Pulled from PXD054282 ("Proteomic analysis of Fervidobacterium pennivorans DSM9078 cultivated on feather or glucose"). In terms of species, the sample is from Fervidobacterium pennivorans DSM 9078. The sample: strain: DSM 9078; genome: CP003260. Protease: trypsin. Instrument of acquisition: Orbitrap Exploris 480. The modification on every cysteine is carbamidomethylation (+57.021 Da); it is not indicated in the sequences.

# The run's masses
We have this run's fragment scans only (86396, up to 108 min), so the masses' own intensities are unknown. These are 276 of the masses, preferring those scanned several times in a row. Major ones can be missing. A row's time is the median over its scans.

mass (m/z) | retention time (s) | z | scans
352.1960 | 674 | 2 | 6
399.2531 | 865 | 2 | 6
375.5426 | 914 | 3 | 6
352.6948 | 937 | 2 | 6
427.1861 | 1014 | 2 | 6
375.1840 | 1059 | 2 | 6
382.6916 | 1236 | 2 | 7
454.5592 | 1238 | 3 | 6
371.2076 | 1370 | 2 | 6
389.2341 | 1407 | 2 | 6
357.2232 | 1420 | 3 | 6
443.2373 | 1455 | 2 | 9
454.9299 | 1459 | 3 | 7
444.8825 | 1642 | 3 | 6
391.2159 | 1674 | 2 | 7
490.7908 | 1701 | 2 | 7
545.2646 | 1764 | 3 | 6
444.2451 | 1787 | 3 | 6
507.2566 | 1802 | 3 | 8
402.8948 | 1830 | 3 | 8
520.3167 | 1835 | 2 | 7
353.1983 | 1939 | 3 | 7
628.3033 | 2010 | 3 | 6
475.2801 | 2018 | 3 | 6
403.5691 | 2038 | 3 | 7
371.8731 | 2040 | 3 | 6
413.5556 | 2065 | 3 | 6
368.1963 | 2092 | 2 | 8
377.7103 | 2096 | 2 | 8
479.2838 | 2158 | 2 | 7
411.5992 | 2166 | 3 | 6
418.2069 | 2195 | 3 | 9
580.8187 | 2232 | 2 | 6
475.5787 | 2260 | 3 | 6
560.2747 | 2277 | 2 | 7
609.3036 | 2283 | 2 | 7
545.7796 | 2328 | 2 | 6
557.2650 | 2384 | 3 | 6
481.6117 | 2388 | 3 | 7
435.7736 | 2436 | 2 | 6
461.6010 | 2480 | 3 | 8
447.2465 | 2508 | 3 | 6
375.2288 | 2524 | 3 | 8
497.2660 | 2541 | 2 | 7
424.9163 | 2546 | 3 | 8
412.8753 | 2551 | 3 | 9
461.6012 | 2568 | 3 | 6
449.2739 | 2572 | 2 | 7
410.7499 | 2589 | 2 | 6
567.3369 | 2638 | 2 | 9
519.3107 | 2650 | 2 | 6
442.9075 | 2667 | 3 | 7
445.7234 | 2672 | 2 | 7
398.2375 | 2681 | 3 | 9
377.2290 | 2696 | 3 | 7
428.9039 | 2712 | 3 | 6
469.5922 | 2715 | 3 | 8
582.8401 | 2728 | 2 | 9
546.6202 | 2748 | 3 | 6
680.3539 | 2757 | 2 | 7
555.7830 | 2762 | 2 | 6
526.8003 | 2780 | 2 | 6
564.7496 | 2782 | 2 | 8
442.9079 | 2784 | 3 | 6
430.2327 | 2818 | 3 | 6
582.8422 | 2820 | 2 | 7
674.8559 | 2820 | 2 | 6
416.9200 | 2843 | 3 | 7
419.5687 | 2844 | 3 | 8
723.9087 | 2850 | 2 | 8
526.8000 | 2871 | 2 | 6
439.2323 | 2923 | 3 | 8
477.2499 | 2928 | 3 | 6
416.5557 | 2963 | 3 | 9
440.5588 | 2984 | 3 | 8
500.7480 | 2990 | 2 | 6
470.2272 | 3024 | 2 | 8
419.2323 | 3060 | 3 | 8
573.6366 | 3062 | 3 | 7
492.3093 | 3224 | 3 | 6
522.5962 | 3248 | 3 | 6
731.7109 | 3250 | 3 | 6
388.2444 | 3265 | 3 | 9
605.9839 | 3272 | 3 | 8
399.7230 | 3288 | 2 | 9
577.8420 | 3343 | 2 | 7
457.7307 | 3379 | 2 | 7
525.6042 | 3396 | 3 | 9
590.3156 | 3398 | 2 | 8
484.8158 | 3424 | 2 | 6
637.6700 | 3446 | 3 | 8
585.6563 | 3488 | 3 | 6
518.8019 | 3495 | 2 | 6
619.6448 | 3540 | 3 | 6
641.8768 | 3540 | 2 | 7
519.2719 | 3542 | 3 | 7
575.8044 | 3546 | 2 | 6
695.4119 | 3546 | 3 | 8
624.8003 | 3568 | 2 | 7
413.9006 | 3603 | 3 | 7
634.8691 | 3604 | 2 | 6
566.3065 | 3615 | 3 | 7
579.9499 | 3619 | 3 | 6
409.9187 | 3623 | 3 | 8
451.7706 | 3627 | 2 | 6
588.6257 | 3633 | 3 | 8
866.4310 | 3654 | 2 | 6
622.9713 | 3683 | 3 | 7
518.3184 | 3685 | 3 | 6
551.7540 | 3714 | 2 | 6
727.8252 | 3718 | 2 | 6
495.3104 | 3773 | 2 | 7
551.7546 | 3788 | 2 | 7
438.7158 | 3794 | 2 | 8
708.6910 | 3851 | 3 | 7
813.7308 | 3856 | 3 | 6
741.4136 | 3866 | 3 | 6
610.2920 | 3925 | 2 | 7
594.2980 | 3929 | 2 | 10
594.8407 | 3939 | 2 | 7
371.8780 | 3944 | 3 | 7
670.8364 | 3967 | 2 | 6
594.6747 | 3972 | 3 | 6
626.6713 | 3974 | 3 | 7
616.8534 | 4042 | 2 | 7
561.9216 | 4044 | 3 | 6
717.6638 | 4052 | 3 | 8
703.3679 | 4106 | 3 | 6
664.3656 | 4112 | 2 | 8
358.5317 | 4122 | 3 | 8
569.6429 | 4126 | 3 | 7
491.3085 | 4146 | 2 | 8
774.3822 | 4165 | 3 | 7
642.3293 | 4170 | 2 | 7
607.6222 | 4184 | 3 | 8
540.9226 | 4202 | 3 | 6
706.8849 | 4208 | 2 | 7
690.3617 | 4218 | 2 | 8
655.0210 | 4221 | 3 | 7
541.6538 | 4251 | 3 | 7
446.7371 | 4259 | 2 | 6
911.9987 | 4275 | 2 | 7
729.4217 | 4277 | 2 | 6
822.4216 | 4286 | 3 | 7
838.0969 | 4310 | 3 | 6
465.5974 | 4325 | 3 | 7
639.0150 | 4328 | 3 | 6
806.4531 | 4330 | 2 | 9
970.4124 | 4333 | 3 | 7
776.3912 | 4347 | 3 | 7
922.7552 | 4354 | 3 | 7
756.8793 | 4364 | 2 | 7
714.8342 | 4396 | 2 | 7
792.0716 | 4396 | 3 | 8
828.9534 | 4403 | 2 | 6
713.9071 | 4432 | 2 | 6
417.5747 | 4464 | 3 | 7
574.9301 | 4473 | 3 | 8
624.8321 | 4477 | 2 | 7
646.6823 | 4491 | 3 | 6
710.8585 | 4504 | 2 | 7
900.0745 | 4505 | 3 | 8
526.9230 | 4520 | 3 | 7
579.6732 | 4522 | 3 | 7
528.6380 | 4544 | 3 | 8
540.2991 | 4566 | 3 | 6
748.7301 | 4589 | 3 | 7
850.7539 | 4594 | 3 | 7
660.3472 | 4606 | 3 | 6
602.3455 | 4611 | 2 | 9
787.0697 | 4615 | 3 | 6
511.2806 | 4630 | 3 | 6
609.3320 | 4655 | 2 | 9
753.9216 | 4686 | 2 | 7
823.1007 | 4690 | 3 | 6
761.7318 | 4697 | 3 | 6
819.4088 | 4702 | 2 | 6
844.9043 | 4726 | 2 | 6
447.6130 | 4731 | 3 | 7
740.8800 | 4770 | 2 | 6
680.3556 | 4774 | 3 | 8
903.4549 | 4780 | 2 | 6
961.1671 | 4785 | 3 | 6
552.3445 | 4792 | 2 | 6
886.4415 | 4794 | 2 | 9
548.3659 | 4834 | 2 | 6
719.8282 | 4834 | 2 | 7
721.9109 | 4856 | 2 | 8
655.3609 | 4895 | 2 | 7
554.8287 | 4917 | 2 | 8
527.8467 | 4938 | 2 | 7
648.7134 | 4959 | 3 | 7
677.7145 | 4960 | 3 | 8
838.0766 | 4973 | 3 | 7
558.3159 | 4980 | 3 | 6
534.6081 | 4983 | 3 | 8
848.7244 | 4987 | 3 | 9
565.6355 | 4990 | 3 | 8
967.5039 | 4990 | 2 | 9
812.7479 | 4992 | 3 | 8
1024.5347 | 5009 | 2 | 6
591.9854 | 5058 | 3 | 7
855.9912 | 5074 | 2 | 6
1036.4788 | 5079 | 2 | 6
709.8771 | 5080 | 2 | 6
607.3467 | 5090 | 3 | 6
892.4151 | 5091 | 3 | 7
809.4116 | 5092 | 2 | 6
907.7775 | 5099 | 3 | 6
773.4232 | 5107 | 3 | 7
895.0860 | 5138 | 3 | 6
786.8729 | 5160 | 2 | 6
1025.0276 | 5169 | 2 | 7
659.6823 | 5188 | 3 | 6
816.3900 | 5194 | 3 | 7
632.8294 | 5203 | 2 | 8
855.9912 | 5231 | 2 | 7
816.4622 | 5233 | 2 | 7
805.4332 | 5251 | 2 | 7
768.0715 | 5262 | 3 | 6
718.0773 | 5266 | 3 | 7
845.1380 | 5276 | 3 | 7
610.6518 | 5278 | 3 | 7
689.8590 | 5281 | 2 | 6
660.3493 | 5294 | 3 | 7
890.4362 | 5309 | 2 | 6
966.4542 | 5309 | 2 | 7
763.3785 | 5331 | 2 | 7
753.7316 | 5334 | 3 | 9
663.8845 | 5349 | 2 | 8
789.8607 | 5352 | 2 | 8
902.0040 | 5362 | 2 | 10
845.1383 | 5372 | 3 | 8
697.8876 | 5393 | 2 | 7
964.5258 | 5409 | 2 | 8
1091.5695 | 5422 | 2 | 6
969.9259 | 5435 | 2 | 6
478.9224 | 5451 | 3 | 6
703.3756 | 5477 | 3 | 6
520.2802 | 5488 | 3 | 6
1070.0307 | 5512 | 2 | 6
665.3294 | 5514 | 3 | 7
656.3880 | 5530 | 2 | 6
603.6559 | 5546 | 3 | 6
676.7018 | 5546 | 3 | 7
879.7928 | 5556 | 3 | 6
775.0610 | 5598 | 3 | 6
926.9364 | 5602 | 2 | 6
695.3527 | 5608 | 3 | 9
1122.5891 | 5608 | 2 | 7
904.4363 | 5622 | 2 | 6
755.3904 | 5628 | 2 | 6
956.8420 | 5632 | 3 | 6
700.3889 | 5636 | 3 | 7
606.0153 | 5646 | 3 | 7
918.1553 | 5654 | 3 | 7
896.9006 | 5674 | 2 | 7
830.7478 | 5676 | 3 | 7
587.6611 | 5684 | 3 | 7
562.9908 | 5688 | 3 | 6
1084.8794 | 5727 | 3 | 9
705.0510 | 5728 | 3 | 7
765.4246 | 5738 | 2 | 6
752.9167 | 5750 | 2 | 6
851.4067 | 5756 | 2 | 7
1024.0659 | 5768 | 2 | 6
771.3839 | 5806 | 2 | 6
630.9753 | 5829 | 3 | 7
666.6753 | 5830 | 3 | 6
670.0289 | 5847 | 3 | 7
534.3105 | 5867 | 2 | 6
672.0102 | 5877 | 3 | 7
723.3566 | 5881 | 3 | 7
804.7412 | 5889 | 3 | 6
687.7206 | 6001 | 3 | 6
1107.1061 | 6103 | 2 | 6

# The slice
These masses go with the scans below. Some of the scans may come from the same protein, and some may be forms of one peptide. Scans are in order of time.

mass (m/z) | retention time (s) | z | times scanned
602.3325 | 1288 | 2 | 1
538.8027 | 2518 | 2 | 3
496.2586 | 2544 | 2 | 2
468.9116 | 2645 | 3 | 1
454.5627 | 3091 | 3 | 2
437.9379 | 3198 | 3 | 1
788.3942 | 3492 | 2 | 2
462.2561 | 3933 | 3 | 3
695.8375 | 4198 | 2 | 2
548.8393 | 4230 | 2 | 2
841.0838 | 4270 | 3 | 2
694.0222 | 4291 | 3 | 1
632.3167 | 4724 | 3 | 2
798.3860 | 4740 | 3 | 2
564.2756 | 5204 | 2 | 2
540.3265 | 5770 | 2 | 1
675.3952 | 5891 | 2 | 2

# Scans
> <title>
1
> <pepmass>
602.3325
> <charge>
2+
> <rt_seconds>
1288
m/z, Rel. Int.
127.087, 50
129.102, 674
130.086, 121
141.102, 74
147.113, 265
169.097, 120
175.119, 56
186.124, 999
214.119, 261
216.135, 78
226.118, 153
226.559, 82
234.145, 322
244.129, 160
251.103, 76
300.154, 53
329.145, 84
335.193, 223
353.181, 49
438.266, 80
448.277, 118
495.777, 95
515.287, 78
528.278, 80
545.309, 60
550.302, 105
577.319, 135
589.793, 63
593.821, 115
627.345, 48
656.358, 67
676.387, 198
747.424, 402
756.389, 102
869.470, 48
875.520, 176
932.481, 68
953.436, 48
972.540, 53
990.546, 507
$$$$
Call: NVDKAVEITSK, probability 0.99
Marked peaks: y1 (147.113) | y2 (234.145) | y3 (335.193) | y4 (448.277) | y5 (577.319) | y6 (676.387) | y7 (747.424) | y8 (875.520) | y8^2+ (438.266) | y9 (990.546) | y9^2+ (495.777) | y10^2+ (545.309) | b2 (214.119) | b3 (329.145) | b5 (528.278) | b6 (627.345) | b7 (756.389) | b8 (869.470) | y1-18 (129.102) | y1-17 (130.086) | y2-18 (216.135) | y9-18 (972.540) | a2 (186.124) | parent-17^2+ (593.821) | int. DK (244.129) | int. AVE (300.154)

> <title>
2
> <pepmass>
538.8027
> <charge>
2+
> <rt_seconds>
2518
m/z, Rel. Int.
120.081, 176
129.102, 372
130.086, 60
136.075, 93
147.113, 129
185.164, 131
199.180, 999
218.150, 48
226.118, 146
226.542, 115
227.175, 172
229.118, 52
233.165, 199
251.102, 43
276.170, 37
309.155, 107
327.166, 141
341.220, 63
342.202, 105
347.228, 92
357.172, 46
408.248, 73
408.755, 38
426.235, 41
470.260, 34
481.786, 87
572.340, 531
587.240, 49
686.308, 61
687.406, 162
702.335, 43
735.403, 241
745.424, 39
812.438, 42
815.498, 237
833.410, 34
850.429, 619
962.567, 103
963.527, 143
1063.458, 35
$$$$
Call: LIDYPQTVK, probability 0.99
Marked peaks: y1 (147.113) | y3 (347.228) | y5 (572.340) | y6 (735.403) | y7 (850.429) | b2 (227.175) | b3 (342.202) | y1-18 (129.102) | y1-17 (130.086) | y7-17 (833.410) | a2 (199.180) | int. PQ (226.118) | int. ID (229.118) | int. PQT-18 (309.155) | int. PQT (327.166) | int. PQTV (426.235) | Imm-Y (136.075)
Likely interfering peptide: IFKDLQLAK/2 at m/z 538.33, with y2 (218.150) | y6 (687.406) | b6 (745.424) | y7 (815.498) | y8 (962.567)

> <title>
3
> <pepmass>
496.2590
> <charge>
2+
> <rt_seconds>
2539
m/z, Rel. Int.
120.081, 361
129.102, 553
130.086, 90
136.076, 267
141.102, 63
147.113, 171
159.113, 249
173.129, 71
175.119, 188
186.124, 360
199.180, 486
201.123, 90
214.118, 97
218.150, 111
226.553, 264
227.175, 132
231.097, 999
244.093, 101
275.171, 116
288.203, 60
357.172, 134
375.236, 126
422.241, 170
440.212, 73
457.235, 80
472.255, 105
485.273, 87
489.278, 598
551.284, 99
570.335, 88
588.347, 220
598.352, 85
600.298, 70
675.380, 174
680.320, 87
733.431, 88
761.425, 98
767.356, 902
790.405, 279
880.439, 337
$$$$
Call: KLNELYPD, probability 0.55
Marked peaks: y2 (231.097) | b4 (485.273) | b5 (598.352) | b6 (761.425) | Imm-Y (136.076)

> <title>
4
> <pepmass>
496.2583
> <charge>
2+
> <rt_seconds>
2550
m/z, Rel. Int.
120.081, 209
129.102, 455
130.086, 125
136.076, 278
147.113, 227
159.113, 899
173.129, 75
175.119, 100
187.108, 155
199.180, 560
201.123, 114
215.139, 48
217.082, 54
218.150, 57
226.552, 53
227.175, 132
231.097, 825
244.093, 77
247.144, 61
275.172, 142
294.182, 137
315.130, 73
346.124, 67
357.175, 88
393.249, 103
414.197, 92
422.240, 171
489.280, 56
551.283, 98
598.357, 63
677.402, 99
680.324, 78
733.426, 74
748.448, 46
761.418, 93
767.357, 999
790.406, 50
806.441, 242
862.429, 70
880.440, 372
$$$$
Call: KLNELYPD, probability 0.25
Marked peaks: y2 (231.097) | b5 (598.357) | b6 (761.418) | a6 (733.426) | Imm-Y (136.076)

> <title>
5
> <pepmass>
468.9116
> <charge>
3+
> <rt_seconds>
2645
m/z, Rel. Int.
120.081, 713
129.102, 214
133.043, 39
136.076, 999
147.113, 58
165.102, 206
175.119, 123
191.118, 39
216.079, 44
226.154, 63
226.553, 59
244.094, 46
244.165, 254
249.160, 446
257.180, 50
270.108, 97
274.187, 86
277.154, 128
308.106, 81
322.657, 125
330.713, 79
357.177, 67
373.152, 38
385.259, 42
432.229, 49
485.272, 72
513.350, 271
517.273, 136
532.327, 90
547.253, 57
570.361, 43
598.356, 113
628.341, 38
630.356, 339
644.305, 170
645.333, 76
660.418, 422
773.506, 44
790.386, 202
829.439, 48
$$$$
Call: KLNELYPDGMPK, probability 0.99
Marked peaks: y1 (147.113) | y2 (244.165) | y4 (432.229) | y5 (547.253) | y6 (644.305) | y6^2+ (322.657) | b4 (485.272) | b5 (598.356) | y1-18 (129.102) | y2-18 (226.154) | a5 (570.361) | int. PDG (270.108) | int. LNE (357.177) | Imm-Y (136.076)

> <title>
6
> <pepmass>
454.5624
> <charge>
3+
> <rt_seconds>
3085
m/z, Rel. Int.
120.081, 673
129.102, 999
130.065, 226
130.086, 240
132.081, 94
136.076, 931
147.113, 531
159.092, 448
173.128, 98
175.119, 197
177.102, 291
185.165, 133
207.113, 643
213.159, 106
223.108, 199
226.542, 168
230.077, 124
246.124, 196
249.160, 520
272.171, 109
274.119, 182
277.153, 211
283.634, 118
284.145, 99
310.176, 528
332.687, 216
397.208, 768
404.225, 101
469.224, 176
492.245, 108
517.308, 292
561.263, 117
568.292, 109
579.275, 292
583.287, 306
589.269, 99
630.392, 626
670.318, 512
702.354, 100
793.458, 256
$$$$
Call: SFKESLSWSYK, probability 0.99
Marked peaks: y1 (147.113) | y2 (310.176) | y3 (397.208) | y4 (583.287) | y5 (670.318) | b4 (492.245) | b5 (579.275) | y1-18 (129.102) | y1-17 (130.086) | y4-17^2+ (283.634) | b5-18 (561.263) | a2 (207.113) | int. SW-28 (246.124) | int. SW (274.119) | Imm-F (120.081) | Imm-Y (136.076) | Imm-W (159.092)
Likely interfering peptide: LYILQTR/2 at m/z 453.77, with y1 (175.119) | b2 (277.153) | y3 (404.225) | y4 (517.308) | y5 (630.392) | y6 (793.458)

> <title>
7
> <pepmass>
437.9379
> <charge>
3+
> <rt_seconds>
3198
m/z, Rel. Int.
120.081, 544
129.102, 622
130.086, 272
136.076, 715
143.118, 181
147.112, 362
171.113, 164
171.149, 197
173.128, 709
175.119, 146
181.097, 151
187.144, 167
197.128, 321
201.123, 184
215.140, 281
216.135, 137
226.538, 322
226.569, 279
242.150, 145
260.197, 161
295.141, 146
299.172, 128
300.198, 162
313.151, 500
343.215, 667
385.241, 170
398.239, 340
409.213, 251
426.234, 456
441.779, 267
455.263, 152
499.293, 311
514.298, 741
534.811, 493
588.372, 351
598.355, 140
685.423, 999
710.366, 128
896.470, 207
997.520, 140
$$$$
Call: SKQLGIPTNILK, probability 0.99
Marked peaks: y1 (147.112) | y2 (260.197) | y3^2+ (187.144) | y5 (588.372) | y6 (685.423) | y6^2+ (343.215) | b2 (216.135) | b5 (514.298) | y1-18 (129.102) | y1-17 (130.086) | int. PTN-18 (295.141) | int. QLG (299.172) | int. PTN (313.151) | int. IPTN (426.234)

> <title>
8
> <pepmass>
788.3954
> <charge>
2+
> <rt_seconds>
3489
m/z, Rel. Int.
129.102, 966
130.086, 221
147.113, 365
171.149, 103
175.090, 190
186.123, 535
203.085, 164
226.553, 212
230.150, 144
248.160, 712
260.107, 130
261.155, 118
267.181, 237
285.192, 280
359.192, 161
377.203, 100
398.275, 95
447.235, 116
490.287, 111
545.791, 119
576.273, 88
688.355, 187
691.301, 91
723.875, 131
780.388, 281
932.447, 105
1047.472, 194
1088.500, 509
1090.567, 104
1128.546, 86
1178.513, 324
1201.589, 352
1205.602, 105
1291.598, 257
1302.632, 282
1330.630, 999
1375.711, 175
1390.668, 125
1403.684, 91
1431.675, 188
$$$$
Call: GKVIMDLQDEWNK, probability 0.99
Marked peaks: y1 (147.113) | y2 (261.155) | y3 (447.235) | y4 (576.273) | y5 (691.301) | y7 (932.447) | y8 (1047.472) | y9 (1178.513) | y10 (1291.598) | y11 (1390.668) | b2 (186.123) | b3 (285.192) | b4 (398.275) | y1-18 (129.102) | y1-17 (130.086) | b3-18 (267.181)

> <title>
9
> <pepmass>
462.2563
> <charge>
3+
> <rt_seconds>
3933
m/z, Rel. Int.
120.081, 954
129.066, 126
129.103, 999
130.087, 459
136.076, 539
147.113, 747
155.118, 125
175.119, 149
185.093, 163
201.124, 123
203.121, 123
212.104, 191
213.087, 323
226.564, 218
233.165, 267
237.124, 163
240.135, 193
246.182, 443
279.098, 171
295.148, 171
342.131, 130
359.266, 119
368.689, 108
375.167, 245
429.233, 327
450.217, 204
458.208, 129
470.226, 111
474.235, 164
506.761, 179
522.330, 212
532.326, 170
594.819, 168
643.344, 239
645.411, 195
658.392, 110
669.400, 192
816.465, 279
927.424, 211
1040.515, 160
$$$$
Call: VPDEKFFYIVK, probability 0.99
Marked peaks: y1 (147.113) | y2 (246.182) | y3 (359.266) | y4 (522.330) | y5 (669.400) | y6 (816.465) | y9^2+ (594.819) | y10^2+ (643.344) | y10^3+ (429.233) | y1-18 (129.103) | y1-17 (130.087) | int. PD-28 (185.093) | int. PD (213.087) | int. PDE (342.131) | int. FFY (458.208) | int. PDEK (470.226) | Imm-F (120.081) | Imm-Y (136.076)

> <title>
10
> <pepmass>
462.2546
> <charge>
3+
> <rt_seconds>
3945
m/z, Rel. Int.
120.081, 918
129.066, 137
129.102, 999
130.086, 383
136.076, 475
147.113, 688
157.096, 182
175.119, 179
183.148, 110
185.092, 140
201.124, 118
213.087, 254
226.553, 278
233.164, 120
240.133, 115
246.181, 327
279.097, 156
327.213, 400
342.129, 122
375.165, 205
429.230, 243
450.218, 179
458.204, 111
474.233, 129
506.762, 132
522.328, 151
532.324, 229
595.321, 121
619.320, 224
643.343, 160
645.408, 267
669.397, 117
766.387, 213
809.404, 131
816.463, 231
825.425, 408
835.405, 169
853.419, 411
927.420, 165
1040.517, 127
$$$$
The same precursor as scan 9 and at about the same time. Recurring here: that scan's y1, y2, y4, y5, y6, y10^2+ and y10^3+.
Call: VPDEKFFYIVK, probability 0.99
Marked peaks: y1 (147.113) | y2 (246.181) | y4 (522.328) | y5 (669.397) | y6 (816.463) | y10^2+ (643.343) | y10^3+ (429.230) | y1-18 (129.102) | y1-17 (130.086) | int. PDE (342.129) | int. FFY (458.204) | Imm-F (120.081) | Imm-Y (136.076)

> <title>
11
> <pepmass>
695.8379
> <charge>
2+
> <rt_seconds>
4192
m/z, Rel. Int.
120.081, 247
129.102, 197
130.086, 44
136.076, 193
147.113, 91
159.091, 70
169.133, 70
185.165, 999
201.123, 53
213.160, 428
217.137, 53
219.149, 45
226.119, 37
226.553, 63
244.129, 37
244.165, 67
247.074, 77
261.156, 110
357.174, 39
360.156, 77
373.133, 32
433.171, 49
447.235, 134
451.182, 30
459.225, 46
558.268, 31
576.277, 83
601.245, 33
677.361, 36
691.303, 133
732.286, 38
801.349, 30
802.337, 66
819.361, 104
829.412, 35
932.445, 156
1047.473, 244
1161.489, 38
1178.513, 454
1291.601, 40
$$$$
Compared with scan 8, the neutral mass is about 185.12 Da lighter. The peaks in common include scan 8's y2, y3, y4, y5, y7, y8, y9 and y10. Moved by the same mass: scan 8's b4 to 213.160 (b2 here).
Call: VIMDLQDEWNK, probability 0.99
Marked peaks: y1 (147.113) | y2 (261.156) | y3 (447.235) | y4 (576.277) | y5 (691.303) | y6 (819.361) | y7 (932.445) | y8 (1047.473) | y9 (1178.513) | y10 (1291.601) | b2 (213.160) | b4 (459.225) | y1-18 (129.102) | y1-17 (130.086) | y2-17 (244.129) | y4-18 (558.268) | y6-18 (801.349) | y6-17 (802.337) | y9-17 (1161.489) | a2 (185.165) | int. MD (247.074) | int. DLQ (357.174) | int. IMD (360.156) | int. QDE (373.133) | Imm-W (159.091)

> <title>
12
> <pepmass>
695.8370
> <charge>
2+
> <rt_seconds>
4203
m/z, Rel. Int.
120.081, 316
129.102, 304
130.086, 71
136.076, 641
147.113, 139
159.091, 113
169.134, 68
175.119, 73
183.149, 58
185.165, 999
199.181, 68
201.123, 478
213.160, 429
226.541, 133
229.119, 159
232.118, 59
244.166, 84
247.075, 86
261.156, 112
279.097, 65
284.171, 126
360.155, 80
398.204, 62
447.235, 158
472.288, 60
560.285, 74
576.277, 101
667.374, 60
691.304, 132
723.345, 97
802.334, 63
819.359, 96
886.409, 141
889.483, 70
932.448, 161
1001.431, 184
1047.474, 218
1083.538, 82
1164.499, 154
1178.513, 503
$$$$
The same precursor as scan 11 and at about the same time. The peaks in common include that scan's y2, y3, y4, y5, y6, y7, y8 and y9.
Call: VIMDLQDEWNK, probability 0.99
Marked peaks: y1 (147.113) | y2 (261.156) | y3 (447.235) | y4 (576.277) | y5 (691.304) | y6 (819.359) | y7 (932.448) | y8 (1047.474) | y9 (1178.513) | b2 (213.160) | y1-18 (129.102) | y1-17 (130.086) | y6-17 (802.334) | a2 (185.165) | int. DL-28 (201.123) | int. DL (229.119) | int. MD (247.075) | Imm-W (159.091)

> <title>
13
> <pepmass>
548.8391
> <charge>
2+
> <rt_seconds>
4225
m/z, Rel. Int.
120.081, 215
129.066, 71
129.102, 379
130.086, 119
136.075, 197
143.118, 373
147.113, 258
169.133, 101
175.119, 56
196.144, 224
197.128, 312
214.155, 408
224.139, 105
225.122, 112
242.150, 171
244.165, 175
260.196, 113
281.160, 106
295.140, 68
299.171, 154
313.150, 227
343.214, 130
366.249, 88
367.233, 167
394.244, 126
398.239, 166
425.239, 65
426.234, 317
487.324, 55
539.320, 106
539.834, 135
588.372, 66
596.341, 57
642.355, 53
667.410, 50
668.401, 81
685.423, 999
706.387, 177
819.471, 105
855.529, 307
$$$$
Compared with scan 7, this peptide measures about 215.13 Da lighter. The peaks in common include scan 7's y1, y2, y5, y6 and y6^2+. Shifted by that mass: that scan's b5 to 299.171 (b3 here).
Call: QLGIPTNILK, probability 0.99
Marked peaks: y1 (147.113) | y2 (260.196) | y4 (487.324) | y5 (588.372) | y6 (685.423) | y6^2+ (343.214) | y8 (855.529) | b2 (242.150) | b3 (299.171) | y1-18 (129.102) | y1-17 (130.086) | y6-18 (667.410) | y6-17 (668.401) | b2-18 (224.139) | b2-17 (225.122) | b3-18 (281.160) | b4-18 (394.244) | b7-18 (706.387) | b8-18 (819.471) | a2 (214.155) | parent-18^2+ (539.834) | int. PTN-18 (295.140) | int. PTN (313.150) | int. IPTN (426.234) | int. PTNIL (539.320)

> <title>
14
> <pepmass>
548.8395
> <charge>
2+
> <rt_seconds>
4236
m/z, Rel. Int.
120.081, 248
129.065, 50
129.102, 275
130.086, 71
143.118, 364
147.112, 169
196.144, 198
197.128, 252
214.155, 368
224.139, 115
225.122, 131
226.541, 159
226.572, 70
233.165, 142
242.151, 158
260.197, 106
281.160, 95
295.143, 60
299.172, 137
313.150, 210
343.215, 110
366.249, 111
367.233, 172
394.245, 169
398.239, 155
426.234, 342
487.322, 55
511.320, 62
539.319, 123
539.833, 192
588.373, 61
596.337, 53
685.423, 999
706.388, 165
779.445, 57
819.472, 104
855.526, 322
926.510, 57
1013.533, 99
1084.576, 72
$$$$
Same precursor as scan 13 and at about the same time. Recurring here: scan 13's b3, y1, y2, y4, y5, y6, y6^2+ and y8.
Call: QLGIPTNILK, probability 0.99
Marked peaks: y1 (147.112) | y2 (260.197) | y4 (487.322) | y5 (588.373) | y6 (685.423) | y6^2+ (343.215) | y8 (855.526) | b2 (242.151) | b3 (299.172) | y1-18 (129.102) | y1-17 (130.086) | b2-18 (224.139) | b2-17 (225.122) | b3-18 (281.160) | b4-18 (394.245) | b7-18 (706.388) | b8-18 (819.472) | a2 (214.155) | parent-18^2+ (539.833) | int. PTN (313.150) | int. IPTN (426.234) | int. PTNIL (539.319)
Likely interfering peptide: IFATEASFSKEFLR/3 at m/z 549.29, with y6 (779.445) | y7 (926.510) | y8 (1013.533) | y9 (1084.576)

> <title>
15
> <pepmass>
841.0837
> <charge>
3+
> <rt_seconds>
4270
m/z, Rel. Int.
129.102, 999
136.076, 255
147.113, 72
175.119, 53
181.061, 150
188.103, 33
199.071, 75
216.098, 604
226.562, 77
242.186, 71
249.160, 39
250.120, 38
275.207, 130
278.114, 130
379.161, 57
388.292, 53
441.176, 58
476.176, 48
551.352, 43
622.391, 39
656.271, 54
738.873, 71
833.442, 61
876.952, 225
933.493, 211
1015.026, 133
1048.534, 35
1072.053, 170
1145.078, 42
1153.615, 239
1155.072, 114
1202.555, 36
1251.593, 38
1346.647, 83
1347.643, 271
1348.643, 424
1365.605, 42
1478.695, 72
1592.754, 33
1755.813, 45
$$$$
Call: SQYNYISAAECRDEVLAYLKK, probability 0.99
Marked peaks: y1 (147.113) | y2 (275.207) | y3 (388.292) | y4 (551.352) | y5 (622.391) | y14^2+ (833.442) | y15^2+ (876.952) | y16^2+ (933.493) | y17^2+ (1015.026) | y18^2+ (1072.053) | b2 (216.098) | b3 (379.161) | b5 (656.271) | y1-18 (129.102) | b2-17 (199.071) | b4-17 (476.176) | a2 (188.103) | int. LK (242.186) | int. YN-28 (250.120) | int. YN (278.114) | int. YNY (441.176) | Imm-Y (136.076)

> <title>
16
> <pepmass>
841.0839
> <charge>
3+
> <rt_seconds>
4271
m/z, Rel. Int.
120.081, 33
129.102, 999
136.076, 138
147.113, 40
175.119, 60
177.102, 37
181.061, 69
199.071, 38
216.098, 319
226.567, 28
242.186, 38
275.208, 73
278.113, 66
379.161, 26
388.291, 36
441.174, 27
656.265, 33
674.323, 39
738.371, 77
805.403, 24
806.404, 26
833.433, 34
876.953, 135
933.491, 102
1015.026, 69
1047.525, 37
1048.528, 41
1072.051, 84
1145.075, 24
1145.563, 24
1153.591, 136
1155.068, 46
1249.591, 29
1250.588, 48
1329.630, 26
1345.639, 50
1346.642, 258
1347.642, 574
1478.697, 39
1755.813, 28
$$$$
Same precursor as scan 15 and at about the same time. Recurring here: scan 15's y1, y2, y3, y14^2+, y15^2+, y16^2+, y17^2+ and y18^2+.
Call: SQYNYISAAECRDEVLAYLKK, probability 0.90
Marked peaks: y1 (147.113) | y2 (275.208) | y3 (388.291) | y14^2+ (833.433) | y15^2+ (876.953) | y16^2+ (933.491) | y17^2+ (1015.026) | y18^2+ (1072.051) | b2 (216.098) | b3 (379.161) | b5 (656.265) | y1-18 (129.102) | y19-17^2+ (1145.075) | b2-17 (199.071) | int. YNY (441.174) | Imm-Y (136.076)

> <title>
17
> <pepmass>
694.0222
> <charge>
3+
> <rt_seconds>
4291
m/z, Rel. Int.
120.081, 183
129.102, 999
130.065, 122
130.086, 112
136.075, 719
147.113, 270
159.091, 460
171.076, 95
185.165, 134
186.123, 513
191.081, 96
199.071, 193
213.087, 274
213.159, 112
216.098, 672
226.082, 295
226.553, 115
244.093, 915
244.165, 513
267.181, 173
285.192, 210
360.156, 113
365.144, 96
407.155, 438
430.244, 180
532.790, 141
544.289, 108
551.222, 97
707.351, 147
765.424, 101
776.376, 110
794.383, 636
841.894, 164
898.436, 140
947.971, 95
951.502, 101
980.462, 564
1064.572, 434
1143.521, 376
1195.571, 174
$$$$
Against scan 8, this peptide measures about 504.27 Da heavier. Shared peaks include scan 8's b2, b3 and y1. Shifted by that mass: scan 8's y2 to 765.424 (y7 here), y3 to 951.502 (y8 here), y5 to 1195.571 (y10 here).
Call: GKVIMDLQDEWNKATGFK, probability 0.90
Marked peaks: y1 (147.113) | y7 (765.424) | y8 (951.502) | y10 (1195.571) | y13^2+ (776.376) | y14^2+ (841.894) | y15^2+ (898.436) | y16^2+ (947.971) | b2 (186.123) | b3 (285.192) | y1-18 (129.102) | y1-17 (130.086) | b3-18 (267.181) | int. IMD (360.156) | Imm-F (120.081) | Imm-W (159.091)
Likely interfering peptide: NEYWSYNWPK/2 at m/z 693.81, with b2 (244.093) | y2 (244.165) | b3 (407.155) | y3 (430.244) | y4 (544.289) | y5 (707.351) | y6 (794.383) | y7 (980.462) | y8 (1143.521)

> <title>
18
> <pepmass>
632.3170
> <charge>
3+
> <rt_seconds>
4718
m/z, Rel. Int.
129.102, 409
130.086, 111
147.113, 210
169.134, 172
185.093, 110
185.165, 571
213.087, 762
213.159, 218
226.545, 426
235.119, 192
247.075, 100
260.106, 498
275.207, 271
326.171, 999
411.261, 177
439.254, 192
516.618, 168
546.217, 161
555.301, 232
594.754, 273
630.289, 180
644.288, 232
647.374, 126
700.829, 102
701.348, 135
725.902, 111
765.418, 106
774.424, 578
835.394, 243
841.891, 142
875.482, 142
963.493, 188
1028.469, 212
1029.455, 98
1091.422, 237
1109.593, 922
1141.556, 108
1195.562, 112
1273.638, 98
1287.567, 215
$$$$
Relative to scan 17, the neutral mass is about 185.12 Da lighter. The peaks in common include scan 17's y1, y7, y10 and y14^2+.
Call: VIMDLQDEWNKATGFK, probability 0.90
Marked peaks: y1 (147.113) | y7 (765.418) | y10 (1195.562) | y14^2+ (841.891) | b2 (213.159) | y1-18 (129.102) | y1-17 (130.086) | a2 (185.165)

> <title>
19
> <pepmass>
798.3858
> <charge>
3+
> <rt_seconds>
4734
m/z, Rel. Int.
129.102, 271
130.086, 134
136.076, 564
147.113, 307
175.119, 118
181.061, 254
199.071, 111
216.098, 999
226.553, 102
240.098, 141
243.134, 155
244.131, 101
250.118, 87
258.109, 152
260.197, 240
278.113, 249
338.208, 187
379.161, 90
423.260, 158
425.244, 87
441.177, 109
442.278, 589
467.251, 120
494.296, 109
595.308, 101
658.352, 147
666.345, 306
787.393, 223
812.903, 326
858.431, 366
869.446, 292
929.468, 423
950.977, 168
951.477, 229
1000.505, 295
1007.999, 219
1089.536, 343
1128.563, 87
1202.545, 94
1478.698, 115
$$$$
Compared with scan 15, this peptide measures about 128.09 Da lighter. Recurring here: that scan's b2, b3 and y1. Moved by the same mass, divided by the ion's charge: that scan's y3 to 260.197 (y2 here), y4 to 423.260 (y3 here), y5 to 494.296 (y4 here), y15^2+ to 812.903 (y14^2+ here), y16^2+ to 869.446 (y15^2+ here).
Call: SQYNYISAAECRDEVLAYLK, probability 0.90
Marked peaks: y1 (147.113) | y2 (260.197) | y3 (423.260) | y4 (494.296) | y14^2+ (812.903) | y15^2+ (869.446) | y16^2+ (950.977) | y17^2+ (1007.999) | y18^2+ (1089.536) | b2 (216.098) | b3 (379.161) | y1-18 (129.102) | y1-17 (130.086) | y8-17^2+ (467.251) | b2-17 (199.071) | int. YN-28 (250.118) | int. YN (278.113) | int. YNY (441.177) | Imm-Y (136.076) | y16^2+ iso1 (951.477)

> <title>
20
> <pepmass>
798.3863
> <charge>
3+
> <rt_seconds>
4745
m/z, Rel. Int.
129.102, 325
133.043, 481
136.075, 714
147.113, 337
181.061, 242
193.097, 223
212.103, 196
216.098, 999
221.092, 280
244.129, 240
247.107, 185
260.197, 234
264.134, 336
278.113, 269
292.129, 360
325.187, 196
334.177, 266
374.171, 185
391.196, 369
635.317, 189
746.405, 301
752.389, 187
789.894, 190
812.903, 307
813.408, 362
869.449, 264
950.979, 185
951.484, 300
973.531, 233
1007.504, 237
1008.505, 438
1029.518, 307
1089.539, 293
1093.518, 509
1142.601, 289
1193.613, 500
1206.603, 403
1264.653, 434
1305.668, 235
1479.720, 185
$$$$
Same precursor as scan 19 and at about the same time. Recurring here: that scan's b2, y1, y2, y14^2+, y15^2+, y16^2+ and y18^2+.
Call: SQYNYISAAECRDEVLAYLK, probability 0.90
Marked peaks: y1 (147.113) | y2 (260.197) | y14^2+ (812.903) | y15^2+ (869.449) | y16^2+ (950.979) | y18^2+ (1089.539) | b2 (216.098) | y1-18 (129.102) | Imm-C(cam) (133.043) | Imm-Y (136.075) | y14^2+ iso1 (813.408) | y16^2+ iso1 (951.484)
Likely interfering peptide: QYVLSEEIAEM(+15.99)LR/2 at m/z 798.90, with b2 (292.129) | b3 (391.196) | y5 (635.317) | y9 (1093.518) | y10 (1206.603) | y11 (1305.668)

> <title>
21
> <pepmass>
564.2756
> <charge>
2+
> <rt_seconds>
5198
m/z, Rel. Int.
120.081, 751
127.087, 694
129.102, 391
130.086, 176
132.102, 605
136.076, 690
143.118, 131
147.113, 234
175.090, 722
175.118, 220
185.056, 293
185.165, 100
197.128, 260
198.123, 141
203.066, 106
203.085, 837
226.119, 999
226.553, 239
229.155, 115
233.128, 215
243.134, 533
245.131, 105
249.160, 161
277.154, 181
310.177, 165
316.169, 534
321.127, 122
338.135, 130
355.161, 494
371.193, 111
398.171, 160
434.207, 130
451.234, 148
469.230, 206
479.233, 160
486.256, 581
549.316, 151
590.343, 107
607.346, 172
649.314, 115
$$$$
Call: no reliable match

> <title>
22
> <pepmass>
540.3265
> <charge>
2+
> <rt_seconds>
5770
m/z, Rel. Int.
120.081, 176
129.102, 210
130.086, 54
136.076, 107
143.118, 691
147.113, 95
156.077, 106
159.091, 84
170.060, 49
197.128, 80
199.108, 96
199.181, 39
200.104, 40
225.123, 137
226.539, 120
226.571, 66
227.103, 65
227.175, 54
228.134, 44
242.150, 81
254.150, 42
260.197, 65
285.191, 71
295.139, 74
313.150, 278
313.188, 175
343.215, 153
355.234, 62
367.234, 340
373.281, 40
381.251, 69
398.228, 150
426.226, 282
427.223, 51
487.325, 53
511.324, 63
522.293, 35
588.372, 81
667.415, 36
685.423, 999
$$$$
Relative to scan 13, this peptide measures about 17.03 Da lighter. The peaks in common include that scan's y1, y2, y4, y5, y6 and y6^2+. Moved by the same mass: scan 13's b2 to 225.123.
Call: (-17.03)-QLGIPTNILK, probability 0.99
Marked peaks: y1 (147.113) | y2 (260.197) | y3 (373.281) | y4 (487.325) | y5 (588.372) | y6 (685.423) | y6^2+ (343.215) | b2 (225.123) | y1-18 (129.102) | y1-17 (130.086) | y6-18 (667.415) | a2 (197.128) | a3 (254.150) | int. PTN-18 (295.139) | int. PTN (313.150) | int. LGIP (381.251)

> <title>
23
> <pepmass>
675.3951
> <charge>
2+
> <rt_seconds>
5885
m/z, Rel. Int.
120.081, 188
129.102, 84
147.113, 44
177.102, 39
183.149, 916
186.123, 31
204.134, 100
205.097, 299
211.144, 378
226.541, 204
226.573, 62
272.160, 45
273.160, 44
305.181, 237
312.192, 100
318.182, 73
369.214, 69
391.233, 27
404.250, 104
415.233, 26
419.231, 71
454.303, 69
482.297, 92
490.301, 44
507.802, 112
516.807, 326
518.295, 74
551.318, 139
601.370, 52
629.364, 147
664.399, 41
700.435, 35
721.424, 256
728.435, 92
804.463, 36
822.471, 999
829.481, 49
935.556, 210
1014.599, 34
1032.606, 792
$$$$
Call: FGIPITGLFVTGK, probability 0.85; else FGIPITGIFVTGK, probability 0.15
Mass alone cannot separate the I and L versions.
Marked peaks (top candidate): y1 (147.113) | y2 (204.134) | y3 (305.181) | y4 (404.250) | y5 (551.318) | y6 (664.399) | y7 (721.424) | y8 (822.471) | y9 (935.556) | y10 (1032.606) | y10^2+ (516.807) | b2 (205.097) | b3 (318.182) | b4 (415.233) | b6 (629.364) | y1-18 (129.102) | y2-18 (186.123) | y8-18 (804.463) | y10-18 (1014.599) | y10-18^2+ (507.802) | a2 (177.102) | a6 (601.370) | int. IP-28 (183.149) | int. IP (211.144) | int. ITG (272.160) | int. PIT (312.192) | int. PITG (369.214) | int. TGLF (419.231) | int. PITGL (482.297) | Imm-F (120.081)

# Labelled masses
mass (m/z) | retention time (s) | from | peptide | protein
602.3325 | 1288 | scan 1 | NVDKAVEITSK | ABC-type nitrate/sulfonate/bicarbonate transport system, periplasmic component (H9UA81)
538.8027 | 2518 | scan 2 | LIDYPQTVK | ABC-type nitrate/sulfonate/bicarbonate transport system, periplasmic component (H9UA81)
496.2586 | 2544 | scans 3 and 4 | KLNELYPD (uncertain) | ABC-type nitrate/sulfonate/bicarbonate transport system, periplasmic component (H9UA81), if the peptide is right
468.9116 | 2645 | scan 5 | KLNELYPDGMPK | ABC-type nitrate/sulfonate/bicarbonate transport system, periplasmic component (H9UA81)
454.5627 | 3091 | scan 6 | SFKESLSWSYK | ABC-type nitrate/sulfonate/bicarbonate transport system, periplasmic component (H9UA81)
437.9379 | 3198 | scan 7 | SKQLGIPTNILK | ABC-type nitrate/sulfonate/bicarbonate transport system, periplasmic component (H9UA81)
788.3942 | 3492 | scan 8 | GKVIMDLQDEWNK | ABC-type nitrate/sulfonate/bicarbonate transport system, periplasmic component (H9UA81)
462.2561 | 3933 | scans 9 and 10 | VPDEKFFYIVK | ABC-type nitrate/sulfonate/bicarbonate transport system, periplasmic component (H9UA81)
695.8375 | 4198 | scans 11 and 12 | VIMDLQDEWNK | ABC-type nitrate/sulfonate/bicarbonate transport system, periplasmic component (H9UA81)
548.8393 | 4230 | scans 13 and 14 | QLGIPTNILK | ABC-type nitrate/sulfonate/bicarbonate transport system, periplasmic component (H9UA81)
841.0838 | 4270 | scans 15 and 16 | SQYNYISAAECRDEVLAYLKK | ABC-type nitrate/sulfonate/bicarbonate transport system, periplasmic component (H9UA81)
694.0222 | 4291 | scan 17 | GKVIMDLQDEWNKATGFK | ABC-type nitrate/sulfonate/bicarbonate transport system, periplasmic component (H9UA81)
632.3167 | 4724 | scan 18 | VIMDLQDEWNKATGFK | ABC-type nitrate/sulfonate/bicarbonate transport system, periplasmic component (H9UA81)
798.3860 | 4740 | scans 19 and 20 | SQYNYISAAECRDEVLAYLK | ABC-type nitrate/sulfonate/bicarbonate transport system, periplasmic component (H9UA81)
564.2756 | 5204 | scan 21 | unknown | -
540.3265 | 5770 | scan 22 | (-17.03)-QLGIPTNILK | ABC-type nitrate/sulfonate/bicarbonate transport system, periplasmic component (H9UA81)
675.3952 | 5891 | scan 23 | FGIPITGLFVTGK | ABC-type nitrate/sulfonate/bicarbonate transport system, periplasmic component (H9UA81)

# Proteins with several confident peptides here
- Scans 1, 2, 5, 6, 7, 8, 9, 10, 11, 12, 13, 14, 15, 16, 17, 18, 19, 20, 22 and 23: 14 peptides of ABC-type nitrate/sulfonate/bicarbonate transport system, periplasmic component (Ferpe_0283, H9UA81). These scans cover residues 189-228, 233-264 and 270-312 of its 312 residues. Scans 3 and 4 may belong here too.